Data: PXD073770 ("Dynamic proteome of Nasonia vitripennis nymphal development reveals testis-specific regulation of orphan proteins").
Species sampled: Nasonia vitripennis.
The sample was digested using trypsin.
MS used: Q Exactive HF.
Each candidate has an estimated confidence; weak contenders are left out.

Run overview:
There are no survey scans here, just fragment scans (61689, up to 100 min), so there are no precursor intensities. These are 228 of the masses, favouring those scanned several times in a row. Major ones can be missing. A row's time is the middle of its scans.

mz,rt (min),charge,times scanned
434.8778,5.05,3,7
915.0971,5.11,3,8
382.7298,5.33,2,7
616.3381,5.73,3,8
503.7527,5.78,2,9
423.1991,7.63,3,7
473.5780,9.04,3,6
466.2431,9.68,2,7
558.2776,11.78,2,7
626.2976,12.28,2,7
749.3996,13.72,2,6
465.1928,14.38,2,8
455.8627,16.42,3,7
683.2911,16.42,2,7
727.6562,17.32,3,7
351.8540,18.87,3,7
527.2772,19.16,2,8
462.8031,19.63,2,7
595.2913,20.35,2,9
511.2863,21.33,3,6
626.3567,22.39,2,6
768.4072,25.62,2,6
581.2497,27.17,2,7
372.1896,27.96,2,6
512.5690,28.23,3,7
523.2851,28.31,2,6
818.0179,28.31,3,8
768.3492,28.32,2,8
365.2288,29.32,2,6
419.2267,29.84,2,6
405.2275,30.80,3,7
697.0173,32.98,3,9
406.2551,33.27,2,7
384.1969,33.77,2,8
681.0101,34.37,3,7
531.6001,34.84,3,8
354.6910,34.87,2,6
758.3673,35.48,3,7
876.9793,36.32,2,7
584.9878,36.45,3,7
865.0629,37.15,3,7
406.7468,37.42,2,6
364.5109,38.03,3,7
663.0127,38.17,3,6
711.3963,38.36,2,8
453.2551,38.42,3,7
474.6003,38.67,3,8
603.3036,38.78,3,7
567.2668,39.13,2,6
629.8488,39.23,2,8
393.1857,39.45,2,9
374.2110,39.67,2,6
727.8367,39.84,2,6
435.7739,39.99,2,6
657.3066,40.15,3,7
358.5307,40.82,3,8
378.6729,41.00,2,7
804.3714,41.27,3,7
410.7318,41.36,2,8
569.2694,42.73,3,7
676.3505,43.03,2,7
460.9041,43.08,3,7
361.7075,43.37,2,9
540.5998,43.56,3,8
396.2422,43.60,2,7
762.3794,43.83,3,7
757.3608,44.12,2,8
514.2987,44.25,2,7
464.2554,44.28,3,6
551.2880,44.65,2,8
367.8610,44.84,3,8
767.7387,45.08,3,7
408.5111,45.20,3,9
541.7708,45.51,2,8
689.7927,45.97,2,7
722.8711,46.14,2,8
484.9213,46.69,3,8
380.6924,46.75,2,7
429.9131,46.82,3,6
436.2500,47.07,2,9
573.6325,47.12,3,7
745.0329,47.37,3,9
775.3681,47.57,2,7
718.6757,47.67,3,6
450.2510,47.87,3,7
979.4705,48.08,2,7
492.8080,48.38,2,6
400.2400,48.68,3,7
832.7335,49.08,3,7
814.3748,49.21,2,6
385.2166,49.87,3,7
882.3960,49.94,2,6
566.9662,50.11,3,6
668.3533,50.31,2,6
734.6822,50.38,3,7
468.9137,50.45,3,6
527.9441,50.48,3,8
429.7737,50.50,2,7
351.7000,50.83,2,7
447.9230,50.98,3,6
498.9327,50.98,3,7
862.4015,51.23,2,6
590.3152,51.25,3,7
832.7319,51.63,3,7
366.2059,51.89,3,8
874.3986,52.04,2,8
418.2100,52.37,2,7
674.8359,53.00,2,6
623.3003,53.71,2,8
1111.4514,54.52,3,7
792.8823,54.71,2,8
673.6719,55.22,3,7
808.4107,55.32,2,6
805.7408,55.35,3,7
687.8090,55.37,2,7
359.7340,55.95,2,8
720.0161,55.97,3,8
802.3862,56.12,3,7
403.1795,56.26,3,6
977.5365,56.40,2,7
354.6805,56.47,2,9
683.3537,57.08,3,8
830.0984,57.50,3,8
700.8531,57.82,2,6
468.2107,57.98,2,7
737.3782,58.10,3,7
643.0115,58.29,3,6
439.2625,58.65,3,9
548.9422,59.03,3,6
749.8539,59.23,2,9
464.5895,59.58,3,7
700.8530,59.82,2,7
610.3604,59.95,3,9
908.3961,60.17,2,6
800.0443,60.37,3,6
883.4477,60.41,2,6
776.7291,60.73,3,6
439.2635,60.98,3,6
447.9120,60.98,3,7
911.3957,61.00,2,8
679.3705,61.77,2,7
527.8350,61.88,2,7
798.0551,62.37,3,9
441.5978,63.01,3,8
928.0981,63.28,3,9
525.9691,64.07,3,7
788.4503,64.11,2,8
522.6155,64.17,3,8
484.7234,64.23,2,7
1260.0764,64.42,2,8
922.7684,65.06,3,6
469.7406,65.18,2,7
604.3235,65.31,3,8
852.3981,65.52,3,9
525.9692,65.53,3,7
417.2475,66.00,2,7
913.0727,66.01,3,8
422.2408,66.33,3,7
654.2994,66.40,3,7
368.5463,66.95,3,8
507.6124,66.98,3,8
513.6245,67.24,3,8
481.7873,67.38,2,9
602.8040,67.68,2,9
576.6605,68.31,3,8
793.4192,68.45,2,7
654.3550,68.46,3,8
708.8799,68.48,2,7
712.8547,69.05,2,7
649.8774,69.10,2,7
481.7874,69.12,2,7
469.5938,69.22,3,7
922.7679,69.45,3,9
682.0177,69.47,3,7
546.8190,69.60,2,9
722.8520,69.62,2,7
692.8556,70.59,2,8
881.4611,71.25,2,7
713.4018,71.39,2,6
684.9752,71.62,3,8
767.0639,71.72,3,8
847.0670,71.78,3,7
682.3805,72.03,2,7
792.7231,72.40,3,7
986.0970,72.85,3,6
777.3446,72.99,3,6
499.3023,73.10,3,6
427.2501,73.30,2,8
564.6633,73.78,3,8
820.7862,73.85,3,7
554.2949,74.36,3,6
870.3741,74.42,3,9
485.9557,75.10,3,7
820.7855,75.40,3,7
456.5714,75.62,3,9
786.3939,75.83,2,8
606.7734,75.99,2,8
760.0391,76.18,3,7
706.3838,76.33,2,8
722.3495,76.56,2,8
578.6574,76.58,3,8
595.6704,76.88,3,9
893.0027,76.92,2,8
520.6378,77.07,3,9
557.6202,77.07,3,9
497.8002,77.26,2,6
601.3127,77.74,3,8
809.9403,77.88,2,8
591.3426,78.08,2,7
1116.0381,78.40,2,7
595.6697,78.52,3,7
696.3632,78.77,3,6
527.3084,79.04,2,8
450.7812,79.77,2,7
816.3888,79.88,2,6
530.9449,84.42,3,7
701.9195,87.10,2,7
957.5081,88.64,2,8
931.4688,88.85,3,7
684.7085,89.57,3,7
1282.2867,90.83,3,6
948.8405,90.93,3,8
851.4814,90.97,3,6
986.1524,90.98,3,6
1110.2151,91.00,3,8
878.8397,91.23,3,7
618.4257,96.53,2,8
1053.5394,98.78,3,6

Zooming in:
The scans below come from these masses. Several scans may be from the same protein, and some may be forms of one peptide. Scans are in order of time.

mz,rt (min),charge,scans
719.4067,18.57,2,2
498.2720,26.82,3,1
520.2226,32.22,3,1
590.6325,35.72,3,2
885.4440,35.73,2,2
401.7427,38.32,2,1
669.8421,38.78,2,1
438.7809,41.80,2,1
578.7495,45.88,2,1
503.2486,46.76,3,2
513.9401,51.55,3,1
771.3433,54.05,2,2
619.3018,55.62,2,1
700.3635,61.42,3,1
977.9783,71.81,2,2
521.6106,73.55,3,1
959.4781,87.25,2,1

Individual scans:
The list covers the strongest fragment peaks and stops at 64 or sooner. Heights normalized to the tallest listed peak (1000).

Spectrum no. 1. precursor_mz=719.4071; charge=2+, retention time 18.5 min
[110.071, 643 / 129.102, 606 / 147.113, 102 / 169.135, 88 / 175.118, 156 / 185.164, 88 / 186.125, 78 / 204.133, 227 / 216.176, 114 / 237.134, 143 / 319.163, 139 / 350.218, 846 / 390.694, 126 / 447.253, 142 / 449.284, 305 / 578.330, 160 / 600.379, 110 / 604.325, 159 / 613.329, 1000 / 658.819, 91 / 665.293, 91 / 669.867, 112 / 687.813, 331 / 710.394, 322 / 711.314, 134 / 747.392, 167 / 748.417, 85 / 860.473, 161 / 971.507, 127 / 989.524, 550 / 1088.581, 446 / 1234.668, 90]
Suggested sequence: VLHVELGKDKDGK (confidence 99%)
Assignments: {"y11^2": 613.329, "b3": 350.218, "H immonium": 110.071, "y1-18": 129.102, "y9": 989.524, "y10": 1088.581, "precursor-18^2": 710.394, "b4": 449.284, "y2": 204.133, "y7": 747.392, "y8": 860.473, "b5": 578.330, "y11-18^2": 604.325, "int HV": 237.134, "y4": 447.253, "y3": 319.163, "y9-18": 971.507, "y12^2": 669.867, "y1": 147.113, "b11": 1234.668, "a2": 185.164, "b7": 748.417}

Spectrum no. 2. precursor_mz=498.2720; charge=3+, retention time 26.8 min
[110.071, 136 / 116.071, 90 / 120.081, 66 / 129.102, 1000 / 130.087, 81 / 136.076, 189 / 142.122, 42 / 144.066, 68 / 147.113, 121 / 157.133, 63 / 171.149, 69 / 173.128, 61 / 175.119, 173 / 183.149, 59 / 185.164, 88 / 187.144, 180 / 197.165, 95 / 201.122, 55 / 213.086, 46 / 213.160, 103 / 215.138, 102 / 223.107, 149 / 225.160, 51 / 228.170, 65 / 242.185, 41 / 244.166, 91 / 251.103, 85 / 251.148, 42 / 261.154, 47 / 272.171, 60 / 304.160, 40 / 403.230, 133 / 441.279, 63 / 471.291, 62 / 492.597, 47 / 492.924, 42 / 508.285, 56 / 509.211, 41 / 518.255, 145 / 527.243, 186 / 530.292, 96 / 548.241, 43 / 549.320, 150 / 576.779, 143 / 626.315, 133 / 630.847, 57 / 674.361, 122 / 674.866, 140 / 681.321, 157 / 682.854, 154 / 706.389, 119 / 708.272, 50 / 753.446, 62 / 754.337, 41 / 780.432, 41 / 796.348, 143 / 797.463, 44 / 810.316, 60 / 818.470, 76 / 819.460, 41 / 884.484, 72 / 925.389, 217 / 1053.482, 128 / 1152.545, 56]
Suggested sequence: KLVVKEDYDVER (confidence 99%)
Assignments: {"y7": 925.389, "Y immonium": 136.076, "y8^2": 527.243, "y1": 175.119, "y5": 681.321, "y11^2": 682.854, "y4": 518.255, "y6": 796.348, "y9^2": 576.779, "y10^2": 626.315, "y3": 403.230, "y8": 1053.482, "y9": 1152.545, "b2-17": 225.160, "precursor-17^3": 492.597, "b2": 242.185, "y2": 304.160}

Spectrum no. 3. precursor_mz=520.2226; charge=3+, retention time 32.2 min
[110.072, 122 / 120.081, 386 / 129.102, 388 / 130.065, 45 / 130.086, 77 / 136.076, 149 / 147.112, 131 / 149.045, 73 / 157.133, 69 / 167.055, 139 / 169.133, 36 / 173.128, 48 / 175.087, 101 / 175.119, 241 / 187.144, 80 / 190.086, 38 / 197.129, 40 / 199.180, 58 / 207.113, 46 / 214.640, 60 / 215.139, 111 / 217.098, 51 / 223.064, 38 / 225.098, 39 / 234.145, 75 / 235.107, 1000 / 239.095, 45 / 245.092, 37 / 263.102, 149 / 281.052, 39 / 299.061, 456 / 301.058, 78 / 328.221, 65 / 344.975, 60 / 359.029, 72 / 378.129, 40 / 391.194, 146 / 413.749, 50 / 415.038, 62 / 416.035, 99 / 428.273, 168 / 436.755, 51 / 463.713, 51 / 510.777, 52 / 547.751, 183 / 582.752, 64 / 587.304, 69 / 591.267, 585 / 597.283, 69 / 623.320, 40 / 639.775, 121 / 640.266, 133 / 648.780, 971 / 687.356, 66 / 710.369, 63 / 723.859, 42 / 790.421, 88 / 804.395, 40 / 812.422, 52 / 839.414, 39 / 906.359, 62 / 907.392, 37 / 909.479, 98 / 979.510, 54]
Suggested sequence: DFDSGFNRNDSER (confidence 90%)
Assignments: {"a2": 235.107, "y11^2": 648.780, "y10^2": 591.267, "F immonium": 120.081, "y1": 175.119, "y9^2": 547.751, "b2": 263.102, "y3": 391.194, "y11-17^2": 640.266, "y11-18^2": 639.775, "y10-17^2": 582.752, "b3": 378.129, "b2-18": 245.092}

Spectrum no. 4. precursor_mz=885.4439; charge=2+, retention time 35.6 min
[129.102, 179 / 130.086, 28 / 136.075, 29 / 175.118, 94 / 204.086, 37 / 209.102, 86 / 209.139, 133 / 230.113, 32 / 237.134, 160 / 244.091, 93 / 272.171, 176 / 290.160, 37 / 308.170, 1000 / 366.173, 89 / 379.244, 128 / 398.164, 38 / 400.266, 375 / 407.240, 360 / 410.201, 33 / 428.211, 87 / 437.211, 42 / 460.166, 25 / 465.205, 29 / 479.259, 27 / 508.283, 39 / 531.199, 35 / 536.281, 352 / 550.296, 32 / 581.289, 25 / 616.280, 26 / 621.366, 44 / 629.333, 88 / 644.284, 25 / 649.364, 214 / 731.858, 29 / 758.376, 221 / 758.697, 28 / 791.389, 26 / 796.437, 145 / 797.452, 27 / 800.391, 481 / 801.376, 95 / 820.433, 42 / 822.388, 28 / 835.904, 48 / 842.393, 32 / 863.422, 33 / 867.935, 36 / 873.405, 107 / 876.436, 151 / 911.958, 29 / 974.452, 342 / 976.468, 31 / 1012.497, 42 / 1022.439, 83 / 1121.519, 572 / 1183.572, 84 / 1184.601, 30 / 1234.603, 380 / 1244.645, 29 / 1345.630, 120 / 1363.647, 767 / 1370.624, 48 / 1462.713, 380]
Suggested sequence: VAHVELFTDENDKPR (confidence 99%)
Assignments: {"b3": 308.170, "y11": 1363.647, "y9": 1121.519, "y13^2": 800.391, "y10": 1234.603, "y12": 1462.713, "y3": 400.266, "b4": 407.240, "b5": 536.281, "y8": 974.452, "y6": 758.376, "b6": 649.364, "y2": 272.171, "int HV": 237.134, "precursor-18^2": 876.436, "b7": 796.437, "int HV-28": 209.139, "a4": 379.244, "y11-18": 1345.630, "y7": 873.405, "y1": 175.118, "int EN": 244.091, "int HVE": 366.173, "y5": 629.333, "int AH": 209.102, "y14^2": 835.904, "b12": 1370.624, "a6": 621.366, "y7^2": 437.211, "b9": 1012.497, "a5": 508.283, "b3-18": 290.160, "y12^2": 731.858, "int HVEL": 479.259, "y13-18^2": 791.389, "int TDEN": 460.166}

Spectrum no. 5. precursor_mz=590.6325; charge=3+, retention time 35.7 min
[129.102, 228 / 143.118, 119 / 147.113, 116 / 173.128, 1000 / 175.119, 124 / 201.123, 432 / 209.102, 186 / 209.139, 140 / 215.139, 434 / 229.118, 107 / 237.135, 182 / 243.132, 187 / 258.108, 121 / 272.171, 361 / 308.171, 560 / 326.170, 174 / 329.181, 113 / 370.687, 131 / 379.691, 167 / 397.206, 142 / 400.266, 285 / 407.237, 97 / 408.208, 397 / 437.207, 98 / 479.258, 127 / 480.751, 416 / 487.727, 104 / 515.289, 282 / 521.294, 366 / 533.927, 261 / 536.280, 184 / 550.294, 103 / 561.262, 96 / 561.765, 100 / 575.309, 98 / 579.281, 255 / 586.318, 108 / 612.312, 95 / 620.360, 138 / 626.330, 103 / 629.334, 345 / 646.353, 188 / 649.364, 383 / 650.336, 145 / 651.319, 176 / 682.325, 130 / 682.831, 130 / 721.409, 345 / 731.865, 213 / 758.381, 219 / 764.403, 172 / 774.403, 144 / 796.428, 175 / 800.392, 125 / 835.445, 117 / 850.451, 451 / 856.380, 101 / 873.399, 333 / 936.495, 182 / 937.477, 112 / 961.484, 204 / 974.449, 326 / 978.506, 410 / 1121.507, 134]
The same neutral mass as scan 4, in a different charge state and at about the same time. Recurring here: scan 4's y5, y6, y7, y7^2, y8, y9, y12^2 and y13^2.
Suggested sequence: VAHVELFTDENDKPR (confidence 99%)
Assignments: {"b3": 308.171, "b6": 649.364, "y2": 272.171, "y5": 629.334, "y7": 873.399, "y8": 974.449, "y3": 400.266, "y4": 515.289, "y13^3": 533.927, "y6": 758.381, "y12^2": 731.865, "b5": 536.280, "b7": 796.428, "y6^2": 379.691, "y9": 1121.507, "y6-18^2": 370.687, "y11^2+i": 682.831, "y11^2": 682.325, "int HVEL": 479.258, "y13^2": 800.392, "y1": 175.119, "a2": 143.118, "y8^2": 487.727, "y7-17": 856.380, "y9^2+i": 561.765, "y7^2": 437.207, "b4": 407.237, "y9^2": 561.262, "y5-17": 612.312}
Likely co-fragmented peptide: SLQETVISSSK [z=2] - y1 147.113, b2 201.123, b3 329.181, y4 408.208, y5 521.294, y6 620.360, y7 721.409, y8 850.451, y9 978.506

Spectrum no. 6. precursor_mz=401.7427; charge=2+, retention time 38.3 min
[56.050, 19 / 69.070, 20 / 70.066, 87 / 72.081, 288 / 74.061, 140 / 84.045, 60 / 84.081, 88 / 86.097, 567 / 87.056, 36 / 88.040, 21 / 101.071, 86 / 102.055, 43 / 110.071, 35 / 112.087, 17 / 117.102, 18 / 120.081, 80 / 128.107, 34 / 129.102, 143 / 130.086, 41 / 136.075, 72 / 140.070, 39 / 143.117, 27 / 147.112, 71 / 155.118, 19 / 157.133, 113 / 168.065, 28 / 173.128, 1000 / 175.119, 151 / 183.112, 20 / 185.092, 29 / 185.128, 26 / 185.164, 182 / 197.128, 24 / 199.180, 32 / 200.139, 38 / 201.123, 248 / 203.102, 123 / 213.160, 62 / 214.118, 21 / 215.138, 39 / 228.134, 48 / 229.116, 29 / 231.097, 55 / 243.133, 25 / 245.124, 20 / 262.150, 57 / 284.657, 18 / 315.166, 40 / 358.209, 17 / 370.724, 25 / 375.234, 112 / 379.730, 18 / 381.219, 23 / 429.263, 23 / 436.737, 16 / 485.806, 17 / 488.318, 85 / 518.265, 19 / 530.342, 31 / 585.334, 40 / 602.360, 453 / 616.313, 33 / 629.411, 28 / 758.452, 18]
Suggested sequence: TVNLLSR (confidence 99%)
Assignments: {"a2": 173.128, "L/I immonium": 86.097, "y5": 602.360, "V immonium": 72.081, "b2": 201.123, "y1": 175.119, "a1": 74.061, "y3": 375.234, "y4": 488.318, "y2": 262.150, "int NL": 228.134, "b3": 315.166, "y5-17": 585.334, "int NL-28": 200.139, "N immonium": 87.056, "int VN": 214.118, "y2-17": 245.124, "b2-18": 183.112, "y3-17": 358.209, "R-17 immonium": 112.087}

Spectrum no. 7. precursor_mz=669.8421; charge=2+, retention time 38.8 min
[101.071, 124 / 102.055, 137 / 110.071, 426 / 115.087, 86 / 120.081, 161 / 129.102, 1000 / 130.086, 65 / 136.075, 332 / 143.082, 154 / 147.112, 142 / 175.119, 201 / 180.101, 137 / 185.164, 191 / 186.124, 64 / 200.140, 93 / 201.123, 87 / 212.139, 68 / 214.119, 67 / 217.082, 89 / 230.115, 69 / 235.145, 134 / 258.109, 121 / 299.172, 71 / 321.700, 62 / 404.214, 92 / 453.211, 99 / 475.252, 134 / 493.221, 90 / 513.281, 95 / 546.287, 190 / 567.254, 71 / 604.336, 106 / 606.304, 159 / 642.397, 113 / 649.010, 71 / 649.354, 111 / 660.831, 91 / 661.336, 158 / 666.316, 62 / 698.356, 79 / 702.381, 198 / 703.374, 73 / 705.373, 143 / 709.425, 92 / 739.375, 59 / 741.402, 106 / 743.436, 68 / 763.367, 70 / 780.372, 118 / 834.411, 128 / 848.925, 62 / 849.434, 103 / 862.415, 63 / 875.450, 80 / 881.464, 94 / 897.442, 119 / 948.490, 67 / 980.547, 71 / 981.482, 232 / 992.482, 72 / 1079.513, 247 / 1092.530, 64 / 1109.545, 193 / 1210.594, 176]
Suggested sequence: KTQFEVLTGC(cam)R (confidence 90%)
Assignments: {"y8": 981.482, "y1": 175.119, "y9": 1109.545, "y10": 1210.594, "F immonium": 120.081, "y5": 606.304, "precursor-17^2": 661.336, "y6": 705.373, "E immonium": 102.055, "y7": 834.411, "Q immonium": 101.071, "y4": 493.221, "b2-18": 212.139, "y9-17": 1092.530}

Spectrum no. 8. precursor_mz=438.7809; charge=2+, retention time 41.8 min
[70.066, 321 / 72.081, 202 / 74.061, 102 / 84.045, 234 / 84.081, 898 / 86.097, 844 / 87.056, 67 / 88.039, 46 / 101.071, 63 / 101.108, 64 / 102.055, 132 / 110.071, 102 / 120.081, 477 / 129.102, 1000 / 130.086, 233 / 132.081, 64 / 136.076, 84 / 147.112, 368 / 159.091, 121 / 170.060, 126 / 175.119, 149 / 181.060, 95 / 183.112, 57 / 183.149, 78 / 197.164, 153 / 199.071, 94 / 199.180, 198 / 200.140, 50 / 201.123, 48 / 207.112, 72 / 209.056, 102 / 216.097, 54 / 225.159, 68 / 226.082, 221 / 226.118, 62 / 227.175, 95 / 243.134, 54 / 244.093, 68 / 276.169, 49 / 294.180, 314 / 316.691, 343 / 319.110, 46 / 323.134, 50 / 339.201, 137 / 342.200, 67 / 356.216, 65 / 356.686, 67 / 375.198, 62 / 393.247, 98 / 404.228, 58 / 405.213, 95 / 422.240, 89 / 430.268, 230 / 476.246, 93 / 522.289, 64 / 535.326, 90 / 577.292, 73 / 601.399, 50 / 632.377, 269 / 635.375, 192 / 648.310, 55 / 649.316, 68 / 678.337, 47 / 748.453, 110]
Suggested sequence: KLLEVFK (confidence 99%)
Assignments: {"y1-18": 129.102, "K-17 immonium": 84.081, "L/I immonium": 86.097, "F immonium": 120.081, "y1": 147.112, "y2": 294.180, "E-18 immonium": 84.045, "y1-17": 130.086, "precursor-17^2": 430.268, "V immonium": 72.081, "y5": 635.375, "E immonium": 102.055, "y6": 748.453, "y3": 393.247, "b2-17": 225.159, "int LEV": 342.200, "int LLE": 356.216, "a1": 101.108, "y4": 522.289, "y2-18": 276.169}

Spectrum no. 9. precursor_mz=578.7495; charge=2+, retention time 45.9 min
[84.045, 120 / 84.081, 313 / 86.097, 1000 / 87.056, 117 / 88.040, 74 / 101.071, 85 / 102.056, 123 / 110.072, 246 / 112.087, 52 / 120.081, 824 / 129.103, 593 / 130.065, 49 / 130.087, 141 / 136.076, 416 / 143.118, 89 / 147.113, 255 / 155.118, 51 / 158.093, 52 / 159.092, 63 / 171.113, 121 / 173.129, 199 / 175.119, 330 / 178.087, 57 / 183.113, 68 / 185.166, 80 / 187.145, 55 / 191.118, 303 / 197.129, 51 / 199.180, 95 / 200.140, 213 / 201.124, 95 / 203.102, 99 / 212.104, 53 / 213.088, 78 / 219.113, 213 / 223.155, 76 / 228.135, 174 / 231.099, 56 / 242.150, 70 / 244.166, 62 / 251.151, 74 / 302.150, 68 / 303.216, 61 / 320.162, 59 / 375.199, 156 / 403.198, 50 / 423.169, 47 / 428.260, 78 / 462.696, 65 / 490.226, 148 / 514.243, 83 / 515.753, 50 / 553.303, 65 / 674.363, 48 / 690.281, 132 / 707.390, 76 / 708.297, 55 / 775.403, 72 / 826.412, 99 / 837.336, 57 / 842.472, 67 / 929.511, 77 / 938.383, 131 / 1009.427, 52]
Suggested sequence: FATEW(diox)DAER (confidence 90%)
Assignments: {"F immonium": 120.081, "y1": 175.119, "a2": 191.118, "b2": 219.113, "y3": 375.199, "y4": 490.226, "y5-18": 690.281, "y7": 938.383, "E immonium": 102.056, "E-18 immonium": 84.045, "D immonium": 88.040, "b3-18": 302.150, "W immonium": 159.092, "b3": 320.162, "y6": 837.336, "y5": 708.297, "y1-17": 158.093, "y8": 1009.427, "R-17 immonium": 112.087}

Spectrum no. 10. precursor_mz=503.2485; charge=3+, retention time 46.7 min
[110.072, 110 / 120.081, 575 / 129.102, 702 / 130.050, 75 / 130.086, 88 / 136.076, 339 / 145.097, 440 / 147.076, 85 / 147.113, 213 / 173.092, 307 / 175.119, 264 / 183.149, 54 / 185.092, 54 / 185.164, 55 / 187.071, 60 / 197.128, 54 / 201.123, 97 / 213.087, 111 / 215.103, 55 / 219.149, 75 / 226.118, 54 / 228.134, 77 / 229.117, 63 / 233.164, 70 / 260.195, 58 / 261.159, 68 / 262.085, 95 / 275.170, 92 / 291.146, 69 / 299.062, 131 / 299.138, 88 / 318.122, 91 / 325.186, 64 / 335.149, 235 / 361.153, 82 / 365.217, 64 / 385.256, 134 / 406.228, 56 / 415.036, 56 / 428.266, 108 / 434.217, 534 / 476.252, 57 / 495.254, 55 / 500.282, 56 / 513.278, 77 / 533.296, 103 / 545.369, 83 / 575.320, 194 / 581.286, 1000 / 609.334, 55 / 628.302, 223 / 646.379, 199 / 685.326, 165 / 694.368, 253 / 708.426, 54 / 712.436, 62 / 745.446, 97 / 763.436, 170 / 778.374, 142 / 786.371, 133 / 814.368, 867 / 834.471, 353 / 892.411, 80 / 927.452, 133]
Suggested sequence: GGRLEDGEIFVC(cam)R (confidence 99%)
Assignments: {"y4": 581.286, "b8": 814.368, "F immonium": 120.081, "y3": 434.217, "y1": 175.119, "y5": 694.368, "y2": 335.149, "b6": 628.302, "b7": 685.326, "b9": 927.452, "a8": 786.371, "y2-17": 318.122, "b5": 513.278, "int IF-28": 233.164, "y4^2": 291.146, "int IF": 261.159, "int GE": 187.071}

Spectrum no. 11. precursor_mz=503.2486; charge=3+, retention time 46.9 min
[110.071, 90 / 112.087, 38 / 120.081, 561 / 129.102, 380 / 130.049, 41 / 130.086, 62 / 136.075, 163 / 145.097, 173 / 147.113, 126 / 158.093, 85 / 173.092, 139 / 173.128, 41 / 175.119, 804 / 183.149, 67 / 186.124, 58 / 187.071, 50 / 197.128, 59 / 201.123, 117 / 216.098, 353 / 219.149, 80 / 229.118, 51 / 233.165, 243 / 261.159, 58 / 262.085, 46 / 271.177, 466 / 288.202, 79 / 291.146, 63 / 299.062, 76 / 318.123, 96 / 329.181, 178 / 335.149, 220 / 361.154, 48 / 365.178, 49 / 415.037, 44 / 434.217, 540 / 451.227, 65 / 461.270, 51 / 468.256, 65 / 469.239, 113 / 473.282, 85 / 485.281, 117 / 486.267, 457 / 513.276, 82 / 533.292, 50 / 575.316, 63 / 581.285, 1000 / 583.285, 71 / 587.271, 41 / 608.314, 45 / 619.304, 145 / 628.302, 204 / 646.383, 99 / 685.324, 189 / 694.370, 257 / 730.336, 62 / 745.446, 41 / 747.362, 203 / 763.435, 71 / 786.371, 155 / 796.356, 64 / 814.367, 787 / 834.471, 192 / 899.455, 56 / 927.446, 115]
The same precursor as scan 10 and at about the same time. Shared peaks include scan 10's b8, b9, y1, y2, y3, y4, y4^2 and y5.
Suggested sequence: GGRLEDGEIFVC(cam)R (confidence 99%)
Assignments: {"y4": 581.285, "y1": 175.119, "b8": 814.367, "F immonium": 120.081, "y3": 434.217, "y5": 694.370, "int IF-28": 233.165, "y2": 335.149, "b6": 628.302, "b7": 685.324, "a8": 786.371, "a5": 485.281, "b9": 927.446, "y2-17": 318.123, "y1-17": 158.093, "b5": 513.276, "b8-18": 796.356, "y4^2": 291.146, "int IF": 261.159, "a9": 899.455, "int GE": 187.071, "R-17 immonium": 112.087}

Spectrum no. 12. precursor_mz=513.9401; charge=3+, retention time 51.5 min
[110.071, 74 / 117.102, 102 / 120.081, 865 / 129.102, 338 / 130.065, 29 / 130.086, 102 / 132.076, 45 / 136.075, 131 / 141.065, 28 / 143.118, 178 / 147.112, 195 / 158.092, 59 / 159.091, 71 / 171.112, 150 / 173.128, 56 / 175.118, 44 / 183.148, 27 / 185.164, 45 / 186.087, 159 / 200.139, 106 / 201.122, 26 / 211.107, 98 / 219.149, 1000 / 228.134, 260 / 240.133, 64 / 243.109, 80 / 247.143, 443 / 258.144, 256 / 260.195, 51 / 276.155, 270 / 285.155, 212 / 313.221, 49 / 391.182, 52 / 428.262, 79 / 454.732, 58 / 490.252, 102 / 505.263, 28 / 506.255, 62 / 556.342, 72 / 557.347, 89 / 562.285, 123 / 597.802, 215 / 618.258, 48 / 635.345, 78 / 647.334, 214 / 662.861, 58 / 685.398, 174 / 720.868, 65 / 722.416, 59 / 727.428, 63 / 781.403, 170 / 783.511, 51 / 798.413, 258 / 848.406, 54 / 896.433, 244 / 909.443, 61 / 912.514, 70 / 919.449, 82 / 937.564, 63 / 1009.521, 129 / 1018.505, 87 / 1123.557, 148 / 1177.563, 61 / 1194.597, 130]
Suggested sequence: VFVANLDYKVDEK (confidence 99%)
Assignments: {"a2": 219.149, "F immonium": 120.081, "b2": 247.143, "y1-18": 129.102, "y2": 276.155, "int NL": 228.134, "y2-18": 258.144, "y7": 896.433, "y10^2": 597.802, "y11^2": 647.334, "int VAN": 285.155, "y1": 147.112, "int VA-28": 143.118, "y6": 781.403, "int AN": 186.087, "int VA": 171.112, "y9": 1123.557, "Y immonium": 136.075, "y10": 1194.597, "y8": 1009.521, "y9^2": 562.285, "int NL-28": 200.139, "y4": 490.252, "y1-17": 130.086, "y12^2": 720.868, "y10-17": 1177.563, "int AN-28": 158.092, "y3": 391.182, "y8^2": 505.263}

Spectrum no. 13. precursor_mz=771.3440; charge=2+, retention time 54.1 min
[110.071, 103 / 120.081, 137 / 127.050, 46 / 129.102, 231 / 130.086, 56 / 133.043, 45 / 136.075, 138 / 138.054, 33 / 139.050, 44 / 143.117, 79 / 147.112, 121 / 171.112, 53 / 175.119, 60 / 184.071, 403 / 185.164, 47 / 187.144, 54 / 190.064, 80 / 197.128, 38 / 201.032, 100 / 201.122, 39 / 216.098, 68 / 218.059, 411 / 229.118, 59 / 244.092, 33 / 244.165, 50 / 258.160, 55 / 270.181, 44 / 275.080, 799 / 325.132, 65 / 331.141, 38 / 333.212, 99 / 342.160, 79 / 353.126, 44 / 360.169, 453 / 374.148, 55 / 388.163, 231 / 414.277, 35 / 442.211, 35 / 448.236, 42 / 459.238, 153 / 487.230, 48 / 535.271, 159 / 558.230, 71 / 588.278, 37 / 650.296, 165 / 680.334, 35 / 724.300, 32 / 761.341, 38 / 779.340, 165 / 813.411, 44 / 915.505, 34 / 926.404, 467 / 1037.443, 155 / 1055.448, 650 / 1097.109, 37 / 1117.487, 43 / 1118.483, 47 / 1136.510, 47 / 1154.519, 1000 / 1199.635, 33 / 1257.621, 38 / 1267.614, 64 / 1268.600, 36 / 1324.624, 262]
Suggested sequence: GC(cam)GIVEFEDSDSVK (confidence 99%)
Assignments: {"y10": 1154.519, "b3": 275.080, "y9": 1055.448, "y8": 926.404, "a4": 360.169, "b2": 218.059, "y12": 1324.624, "y1-18": 129.102, "b4": 388.163, "y6": 650.296, "y7": 779.340, "y5": 535.271, "y9-18": 1037.443, "a5": 459.238, "F immonium": 120.081, "y1": 147.112, "y3": 333.212, "a2": 190.064, "int GI-28": 143.117, "int VE": 229.118, "y1-17": 130.086, "int GI": 171.112, "b5": 487.230, "y10-18": 1136.510, "C(cam) immonium": 133.043, "int GIV": 270.181, "y4": 448.236, "int VE-28": 201.122, "int C(cam)GI": 331.141}

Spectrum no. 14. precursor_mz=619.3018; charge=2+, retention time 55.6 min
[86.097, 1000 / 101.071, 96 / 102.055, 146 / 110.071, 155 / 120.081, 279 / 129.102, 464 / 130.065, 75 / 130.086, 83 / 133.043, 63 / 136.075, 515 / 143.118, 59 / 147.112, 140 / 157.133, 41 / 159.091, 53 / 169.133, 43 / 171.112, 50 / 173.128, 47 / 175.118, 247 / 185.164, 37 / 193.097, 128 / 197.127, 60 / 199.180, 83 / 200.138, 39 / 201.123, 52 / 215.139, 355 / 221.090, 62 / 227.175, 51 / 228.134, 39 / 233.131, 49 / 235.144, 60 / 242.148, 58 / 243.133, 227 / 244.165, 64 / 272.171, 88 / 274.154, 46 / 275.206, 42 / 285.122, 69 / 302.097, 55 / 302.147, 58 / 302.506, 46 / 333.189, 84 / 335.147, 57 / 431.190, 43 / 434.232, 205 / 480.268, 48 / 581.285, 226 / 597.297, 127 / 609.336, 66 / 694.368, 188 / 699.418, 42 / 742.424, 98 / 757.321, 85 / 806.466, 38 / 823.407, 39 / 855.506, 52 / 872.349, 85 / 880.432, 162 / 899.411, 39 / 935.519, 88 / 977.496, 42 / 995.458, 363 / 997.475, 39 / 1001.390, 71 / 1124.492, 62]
Against scan 10, this peptide measures about 270.13 Da lighter. Recurring here: scan 10's y1, y2, y4 and y5.
Suggested sequence: LEDGEIFVC(cam)R (confidence 90%)
Assignments: {"L/I immonium": 86.097, "y8": 995.458, "a2": 215.139, "F immonium": 120.081, "y1": 175.118, "b2": 243.133, "y4": 581.285, "y5": 694.368, "y7": 880.432, "E immonium": 102.055, "C(cam) immonium": 133.043, "y9": 1124.492, "y2": 335.147, "int EDG": 302.097, "y6": 823.407}
Likely co-fragmented peptide: KLLQMAGIEDC(cam)YTSAR [z=3] - y3 333.189, y4 434.232, y5 597.297, b7 742.424, b8 855.506, y7 872.349, y8 1001.390

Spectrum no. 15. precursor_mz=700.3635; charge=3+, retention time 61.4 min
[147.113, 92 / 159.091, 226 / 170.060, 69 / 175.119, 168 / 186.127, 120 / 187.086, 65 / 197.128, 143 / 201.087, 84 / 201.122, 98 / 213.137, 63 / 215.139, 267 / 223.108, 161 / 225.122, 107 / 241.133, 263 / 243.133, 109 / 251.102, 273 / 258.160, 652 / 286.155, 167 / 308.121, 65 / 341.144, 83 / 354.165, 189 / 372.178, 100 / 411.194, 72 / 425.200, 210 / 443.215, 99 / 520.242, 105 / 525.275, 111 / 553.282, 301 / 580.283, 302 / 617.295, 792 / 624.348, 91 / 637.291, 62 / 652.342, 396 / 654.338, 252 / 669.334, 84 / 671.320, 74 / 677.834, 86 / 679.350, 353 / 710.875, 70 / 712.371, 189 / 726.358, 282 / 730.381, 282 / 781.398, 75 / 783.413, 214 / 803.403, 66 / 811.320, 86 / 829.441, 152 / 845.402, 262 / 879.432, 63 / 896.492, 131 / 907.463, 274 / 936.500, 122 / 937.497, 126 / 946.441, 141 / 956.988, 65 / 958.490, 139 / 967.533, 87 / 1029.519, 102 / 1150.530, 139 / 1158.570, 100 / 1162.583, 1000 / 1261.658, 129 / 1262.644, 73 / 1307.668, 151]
Suggested sequence: WVSASLGHVPEGSIVGGYQR (confidence 90%)
Assignments: {"y11": 1162.583, "a2": 258.160, "y6": 679.350, "y5": 580.283, "y18^2": 907.463, "W immonium": 159.091, "y1": 175.119, "b2": 286.155, "y12": 1261.658, "b9": 937.497, "y9": 936.500, "b14^2": 710.875, "y19^2": 956.988}

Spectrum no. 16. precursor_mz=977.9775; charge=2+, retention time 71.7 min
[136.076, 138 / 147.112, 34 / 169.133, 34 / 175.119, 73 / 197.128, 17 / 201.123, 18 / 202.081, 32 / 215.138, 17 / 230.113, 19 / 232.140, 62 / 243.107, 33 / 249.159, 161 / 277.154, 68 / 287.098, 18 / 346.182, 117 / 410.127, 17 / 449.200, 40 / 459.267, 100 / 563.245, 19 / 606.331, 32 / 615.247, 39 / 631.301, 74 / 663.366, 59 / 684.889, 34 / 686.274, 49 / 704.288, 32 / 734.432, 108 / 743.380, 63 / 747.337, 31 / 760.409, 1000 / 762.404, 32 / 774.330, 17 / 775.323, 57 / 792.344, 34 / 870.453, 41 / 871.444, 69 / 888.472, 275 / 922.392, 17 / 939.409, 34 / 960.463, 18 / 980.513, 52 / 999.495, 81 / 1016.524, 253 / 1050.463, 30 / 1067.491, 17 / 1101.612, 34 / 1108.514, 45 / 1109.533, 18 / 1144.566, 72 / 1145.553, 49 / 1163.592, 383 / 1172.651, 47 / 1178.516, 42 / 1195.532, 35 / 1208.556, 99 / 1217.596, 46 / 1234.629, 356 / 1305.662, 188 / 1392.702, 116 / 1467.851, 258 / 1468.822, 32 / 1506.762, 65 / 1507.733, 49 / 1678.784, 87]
Suggested sequence: YLGDNSAAFQQPGFLNGR (confidence 99%)
Assignments: {"y7": 760.409, "y10": 1163.592, "y11": 1234.629, "y8": 888.472, "y9": 1016.524, "y12": 1305.662, "a2": 249.159, "Y immonium": 136.076, "y3": 346.182, "y13": 1392.702, "y4": 459.267, "y16": 1678.784, "y9-17": 999.495, "y1": 175.119, "y8-17": 871.444, "b2": 277.154, "y14": 1506.762, "y7-17": 743.380, "y2": 232.140, "y6": 663.366, "b8-17": 775.323, "y11-17": 1217.596, "b11-17": 1178.516, "b4": 449.200, "b11": 1195.532, "b8": 792.344, "b9": 939.409, "int NS": 202.081, "b7-17": 704.288, "y5": 606.331, "b10-17": 1050.463, "int SAA": 230.113, "b5": 563.245, "int GDN": 287.098, "b8-18": 774.330, "b10": 1067.491, "b9-17": 922.392}

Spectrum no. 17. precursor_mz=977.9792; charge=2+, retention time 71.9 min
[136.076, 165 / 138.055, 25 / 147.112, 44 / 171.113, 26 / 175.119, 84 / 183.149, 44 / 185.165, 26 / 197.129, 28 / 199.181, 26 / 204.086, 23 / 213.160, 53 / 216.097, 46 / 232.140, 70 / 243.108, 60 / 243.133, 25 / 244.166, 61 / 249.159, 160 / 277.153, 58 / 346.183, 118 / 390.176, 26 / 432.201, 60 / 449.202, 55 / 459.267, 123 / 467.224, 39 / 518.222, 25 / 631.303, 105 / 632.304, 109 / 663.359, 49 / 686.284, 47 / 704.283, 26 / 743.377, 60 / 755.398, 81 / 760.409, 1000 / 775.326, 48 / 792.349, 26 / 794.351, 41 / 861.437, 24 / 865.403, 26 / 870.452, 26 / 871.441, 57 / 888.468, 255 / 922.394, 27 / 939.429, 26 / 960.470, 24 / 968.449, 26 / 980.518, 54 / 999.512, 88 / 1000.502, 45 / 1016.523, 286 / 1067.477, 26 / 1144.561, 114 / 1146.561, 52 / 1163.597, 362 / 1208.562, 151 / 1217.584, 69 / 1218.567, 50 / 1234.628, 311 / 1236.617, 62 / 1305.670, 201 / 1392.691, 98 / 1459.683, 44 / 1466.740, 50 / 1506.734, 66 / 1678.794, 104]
Same precursor as scan 16 and at about the same time. The peaks in common include scan 16's y8, y9, y10, y11, y12, y13, y14 and y16.
Suggested sequence: YLGDNSAAFQQPGFLNGR (confidence 90%)
Assignments: {"y7": 760.409, "y10": 1163.597, "y11": 1234.628, "y9": 1016.523, "y8": 888.468, "y12": 1305.670, "Y immonium": 136.076, "a2": 249.159, "y4": 459.267, "y3": 346.183, "y16": 1678.794, "y13": 1392.691, "y9-17": 999.512, "y1": 175.119, "y2": 232.140, "y14": 1506.734, "y7-17": 743.377, "b2": 277.153, "y8-17": 871.441, "b4": 449.202, "y10-17": 1146.561, "y6": 663.359, "b8-17": 775.326, "b9-17": 922.394, "int LG": 171.113, "b7-17": 704.283, "b8": 792.349, "b9": 939.429, "b10": 1067.477}

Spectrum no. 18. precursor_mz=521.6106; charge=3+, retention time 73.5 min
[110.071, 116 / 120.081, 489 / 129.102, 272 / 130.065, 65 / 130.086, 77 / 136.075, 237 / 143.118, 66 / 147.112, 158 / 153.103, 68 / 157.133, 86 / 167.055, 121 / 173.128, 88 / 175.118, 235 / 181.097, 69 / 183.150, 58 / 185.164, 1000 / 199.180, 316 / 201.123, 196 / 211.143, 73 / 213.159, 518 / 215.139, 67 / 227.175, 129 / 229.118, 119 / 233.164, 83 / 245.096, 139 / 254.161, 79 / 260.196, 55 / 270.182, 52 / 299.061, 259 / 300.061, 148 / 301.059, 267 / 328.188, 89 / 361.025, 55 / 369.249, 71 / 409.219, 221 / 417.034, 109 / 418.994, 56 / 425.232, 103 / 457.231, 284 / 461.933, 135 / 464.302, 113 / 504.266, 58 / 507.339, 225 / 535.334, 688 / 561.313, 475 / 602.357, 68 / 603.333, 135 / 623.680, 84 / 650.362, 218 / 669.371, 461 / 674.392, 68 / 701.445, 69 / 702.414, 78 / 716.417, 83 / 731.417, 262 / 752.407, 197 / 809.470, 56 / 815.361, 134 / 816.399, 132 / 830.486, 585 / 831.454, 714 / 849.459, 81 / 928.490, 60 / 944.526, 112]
Suggested sequence: DPRPLAPM(ox)FLSFR (confidence 90%)
Assignments: {"int PRPLA": 535.334, "F immonium": 120.081, "b5-18": 561.313, "y5": 669.371, "y7^2": 457.231, "y1": 175.118, "y3": 409.219, "b6": 650.362, "y6-64": 752.407, "y6": 816.399, "y7-64^2": 425.232, "y7-64": 849.459}
Likely co-fragmented peptide: VLDIVDELK [z=2] - y1 147.112, b2 213.159, y2 260.196, b3 328.188, y4 504.266, y5 603.333, y6 716.417, y8 944.526

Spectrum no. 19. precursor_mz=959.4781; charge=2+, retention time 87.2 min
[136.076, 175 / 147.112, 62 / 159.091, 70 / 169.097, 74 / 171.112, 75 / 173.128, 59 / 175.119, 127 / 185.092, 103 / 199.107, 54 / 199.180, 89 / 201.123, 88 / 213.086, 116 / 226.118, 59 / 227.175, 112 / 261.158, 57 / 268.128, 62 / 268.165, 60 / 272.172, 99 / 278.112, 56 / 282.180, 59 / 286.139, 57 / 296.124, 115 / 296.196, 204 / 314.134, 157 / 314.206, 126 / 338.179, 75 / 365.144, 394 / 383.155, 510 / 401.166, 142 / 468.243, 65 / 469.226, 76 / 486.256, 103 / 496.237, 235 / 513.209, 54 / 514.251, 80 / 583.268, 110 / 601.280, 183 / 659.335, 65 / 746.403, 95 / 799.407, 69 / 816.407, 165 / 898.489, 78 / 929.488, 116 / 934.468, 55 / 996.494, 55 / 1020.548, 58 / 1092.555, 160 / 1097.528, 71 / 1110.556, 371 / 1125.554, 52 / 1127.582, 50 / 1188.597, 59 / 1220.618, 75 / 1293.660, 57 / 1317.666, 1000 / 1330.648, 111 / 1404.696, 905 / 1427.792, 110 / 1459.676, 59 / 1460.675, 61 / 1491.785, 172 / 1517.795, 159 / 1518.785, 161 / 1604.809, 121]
Suggested sequence: DPTSISPQYLSFLMYR (confidence 99%)
Assignments: {"y10": 1317.666, "y11": 1404.696, "b4-18": 383.155, "b5-18": 496.237, "b6": 601.280, "Y immonium": 136.076, "y6": 816.407, "y8": 1092.555, "y12": 1517.795, "b3": 314.134, "b4": 401.166, "y1": 175.119, "y13": 1604.809, "b2": 213.086, "y7": 929.488, "b3-18": 296.124, "b6-18": 583.268, "a2": 185.092, "a5": 486.256, "int SI": 201.123, "b5": 514.251, "y3": 469.226, "int PT-28": 171.112, "y9": 1220.618, "y2": 338.179, "y10^2": 659.335, "int PQ": 226.118, "int SI-28": 173.128, "a3": 286.139, "int FL": 261.158, "int PT": 199.107}

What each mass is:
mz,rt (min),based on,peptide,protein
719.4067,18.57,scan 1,VLHVELGKDKDGK,RRM domain-containing protein (A0A7M7Q717)
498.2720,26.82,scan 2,KLVVKEDYDVER,RRM domain-containing protein (A0A7M7Q717)
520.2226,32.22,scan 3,DFDSGFNRNDSER,RRM domain-containing protein (A0A7M7Q717)
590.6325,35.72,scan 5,VAHVELFTDENDKPR,RRM domain-containing protein (A0A7M7Q717)
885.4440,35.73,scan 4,VAHVELFTDENDKPR,RRM domain-containing protein (A0A7M7Q717)
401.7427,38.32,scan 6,TVNLLSR,Farnesoic acid O-methyl transferase domain-containing protein (A0A7M7G815)
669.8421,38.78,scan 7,KTQFEVLTGC(cam)R,Farnesoic acid O-methyl transferase domain-containing protein (A0A7M7G815)
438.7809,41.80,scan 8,KLLEVFK,RRM domain-containing protein (A0A7M7Q717)
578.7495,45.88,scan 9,FATEW(diox)DAER,RRM domain-containing protein (A0A7M7Q717)
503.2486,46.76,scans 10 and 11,GGRLEDGEIFVC(cam)R,Farnesoic acid O-methyl transferase domain-containing protein (A0A7M7G815)
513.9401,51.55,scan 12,VFVANLDYKVDEK,RRM domain-containing protein (A0A7M7Q717)
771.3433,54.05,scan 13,GC(cam)GIVEFEDSDSVK,RRM domain-containing protein (A0A7M7Q717)
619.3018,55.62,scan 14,LEDGEIFVC(cam)R,Farnesoic acid O-methyl transferase domain-containing protein (A0A7M7G815)
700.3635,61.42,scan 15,WVSASLGHVPEGSIVGGYQR,Farnesoic acid O-methyl transferase domain-containing protein (A0A7M7G815)
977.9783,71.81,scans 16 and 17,YLGDNSAAFQQPGFLNGR,Farnesoic acid O-methyl transferase domain-containing protein (A0A7M7G815)
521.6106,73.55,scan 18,DPRPLAPM(ox)FLSFR,Farnesoic acid O-methyl transferase domain-containing protein (A0A7M7G815)
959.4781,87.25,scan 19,DPTSISPQYLSFLMYR,Farnesoic acid O-methyl transferase domain-containing protein (A0A7M7G815)

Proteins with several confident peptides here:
- Scans 1, 2, 3, 4, 5, 8, 9, 12 and 13: 8 peptides of RRM domain-containing protein (A0A7M7Q717). These scans cover residues 87-115, 130-141, 220-239, 244-256, 463-475 and 546-554 of its 574 residues.
- Scans 6, 7, 10, 11, 14, 15, 16, 17, 18 and 19: 8 peptides of Farnesoic acid O-methyl transferase domain-containing protein (100123099, A0A7M7G815). These scans cover residues 107-113, 148-160, 253-270, 301-316, 363-375, 408-418 and 421-440 of its 550 residues.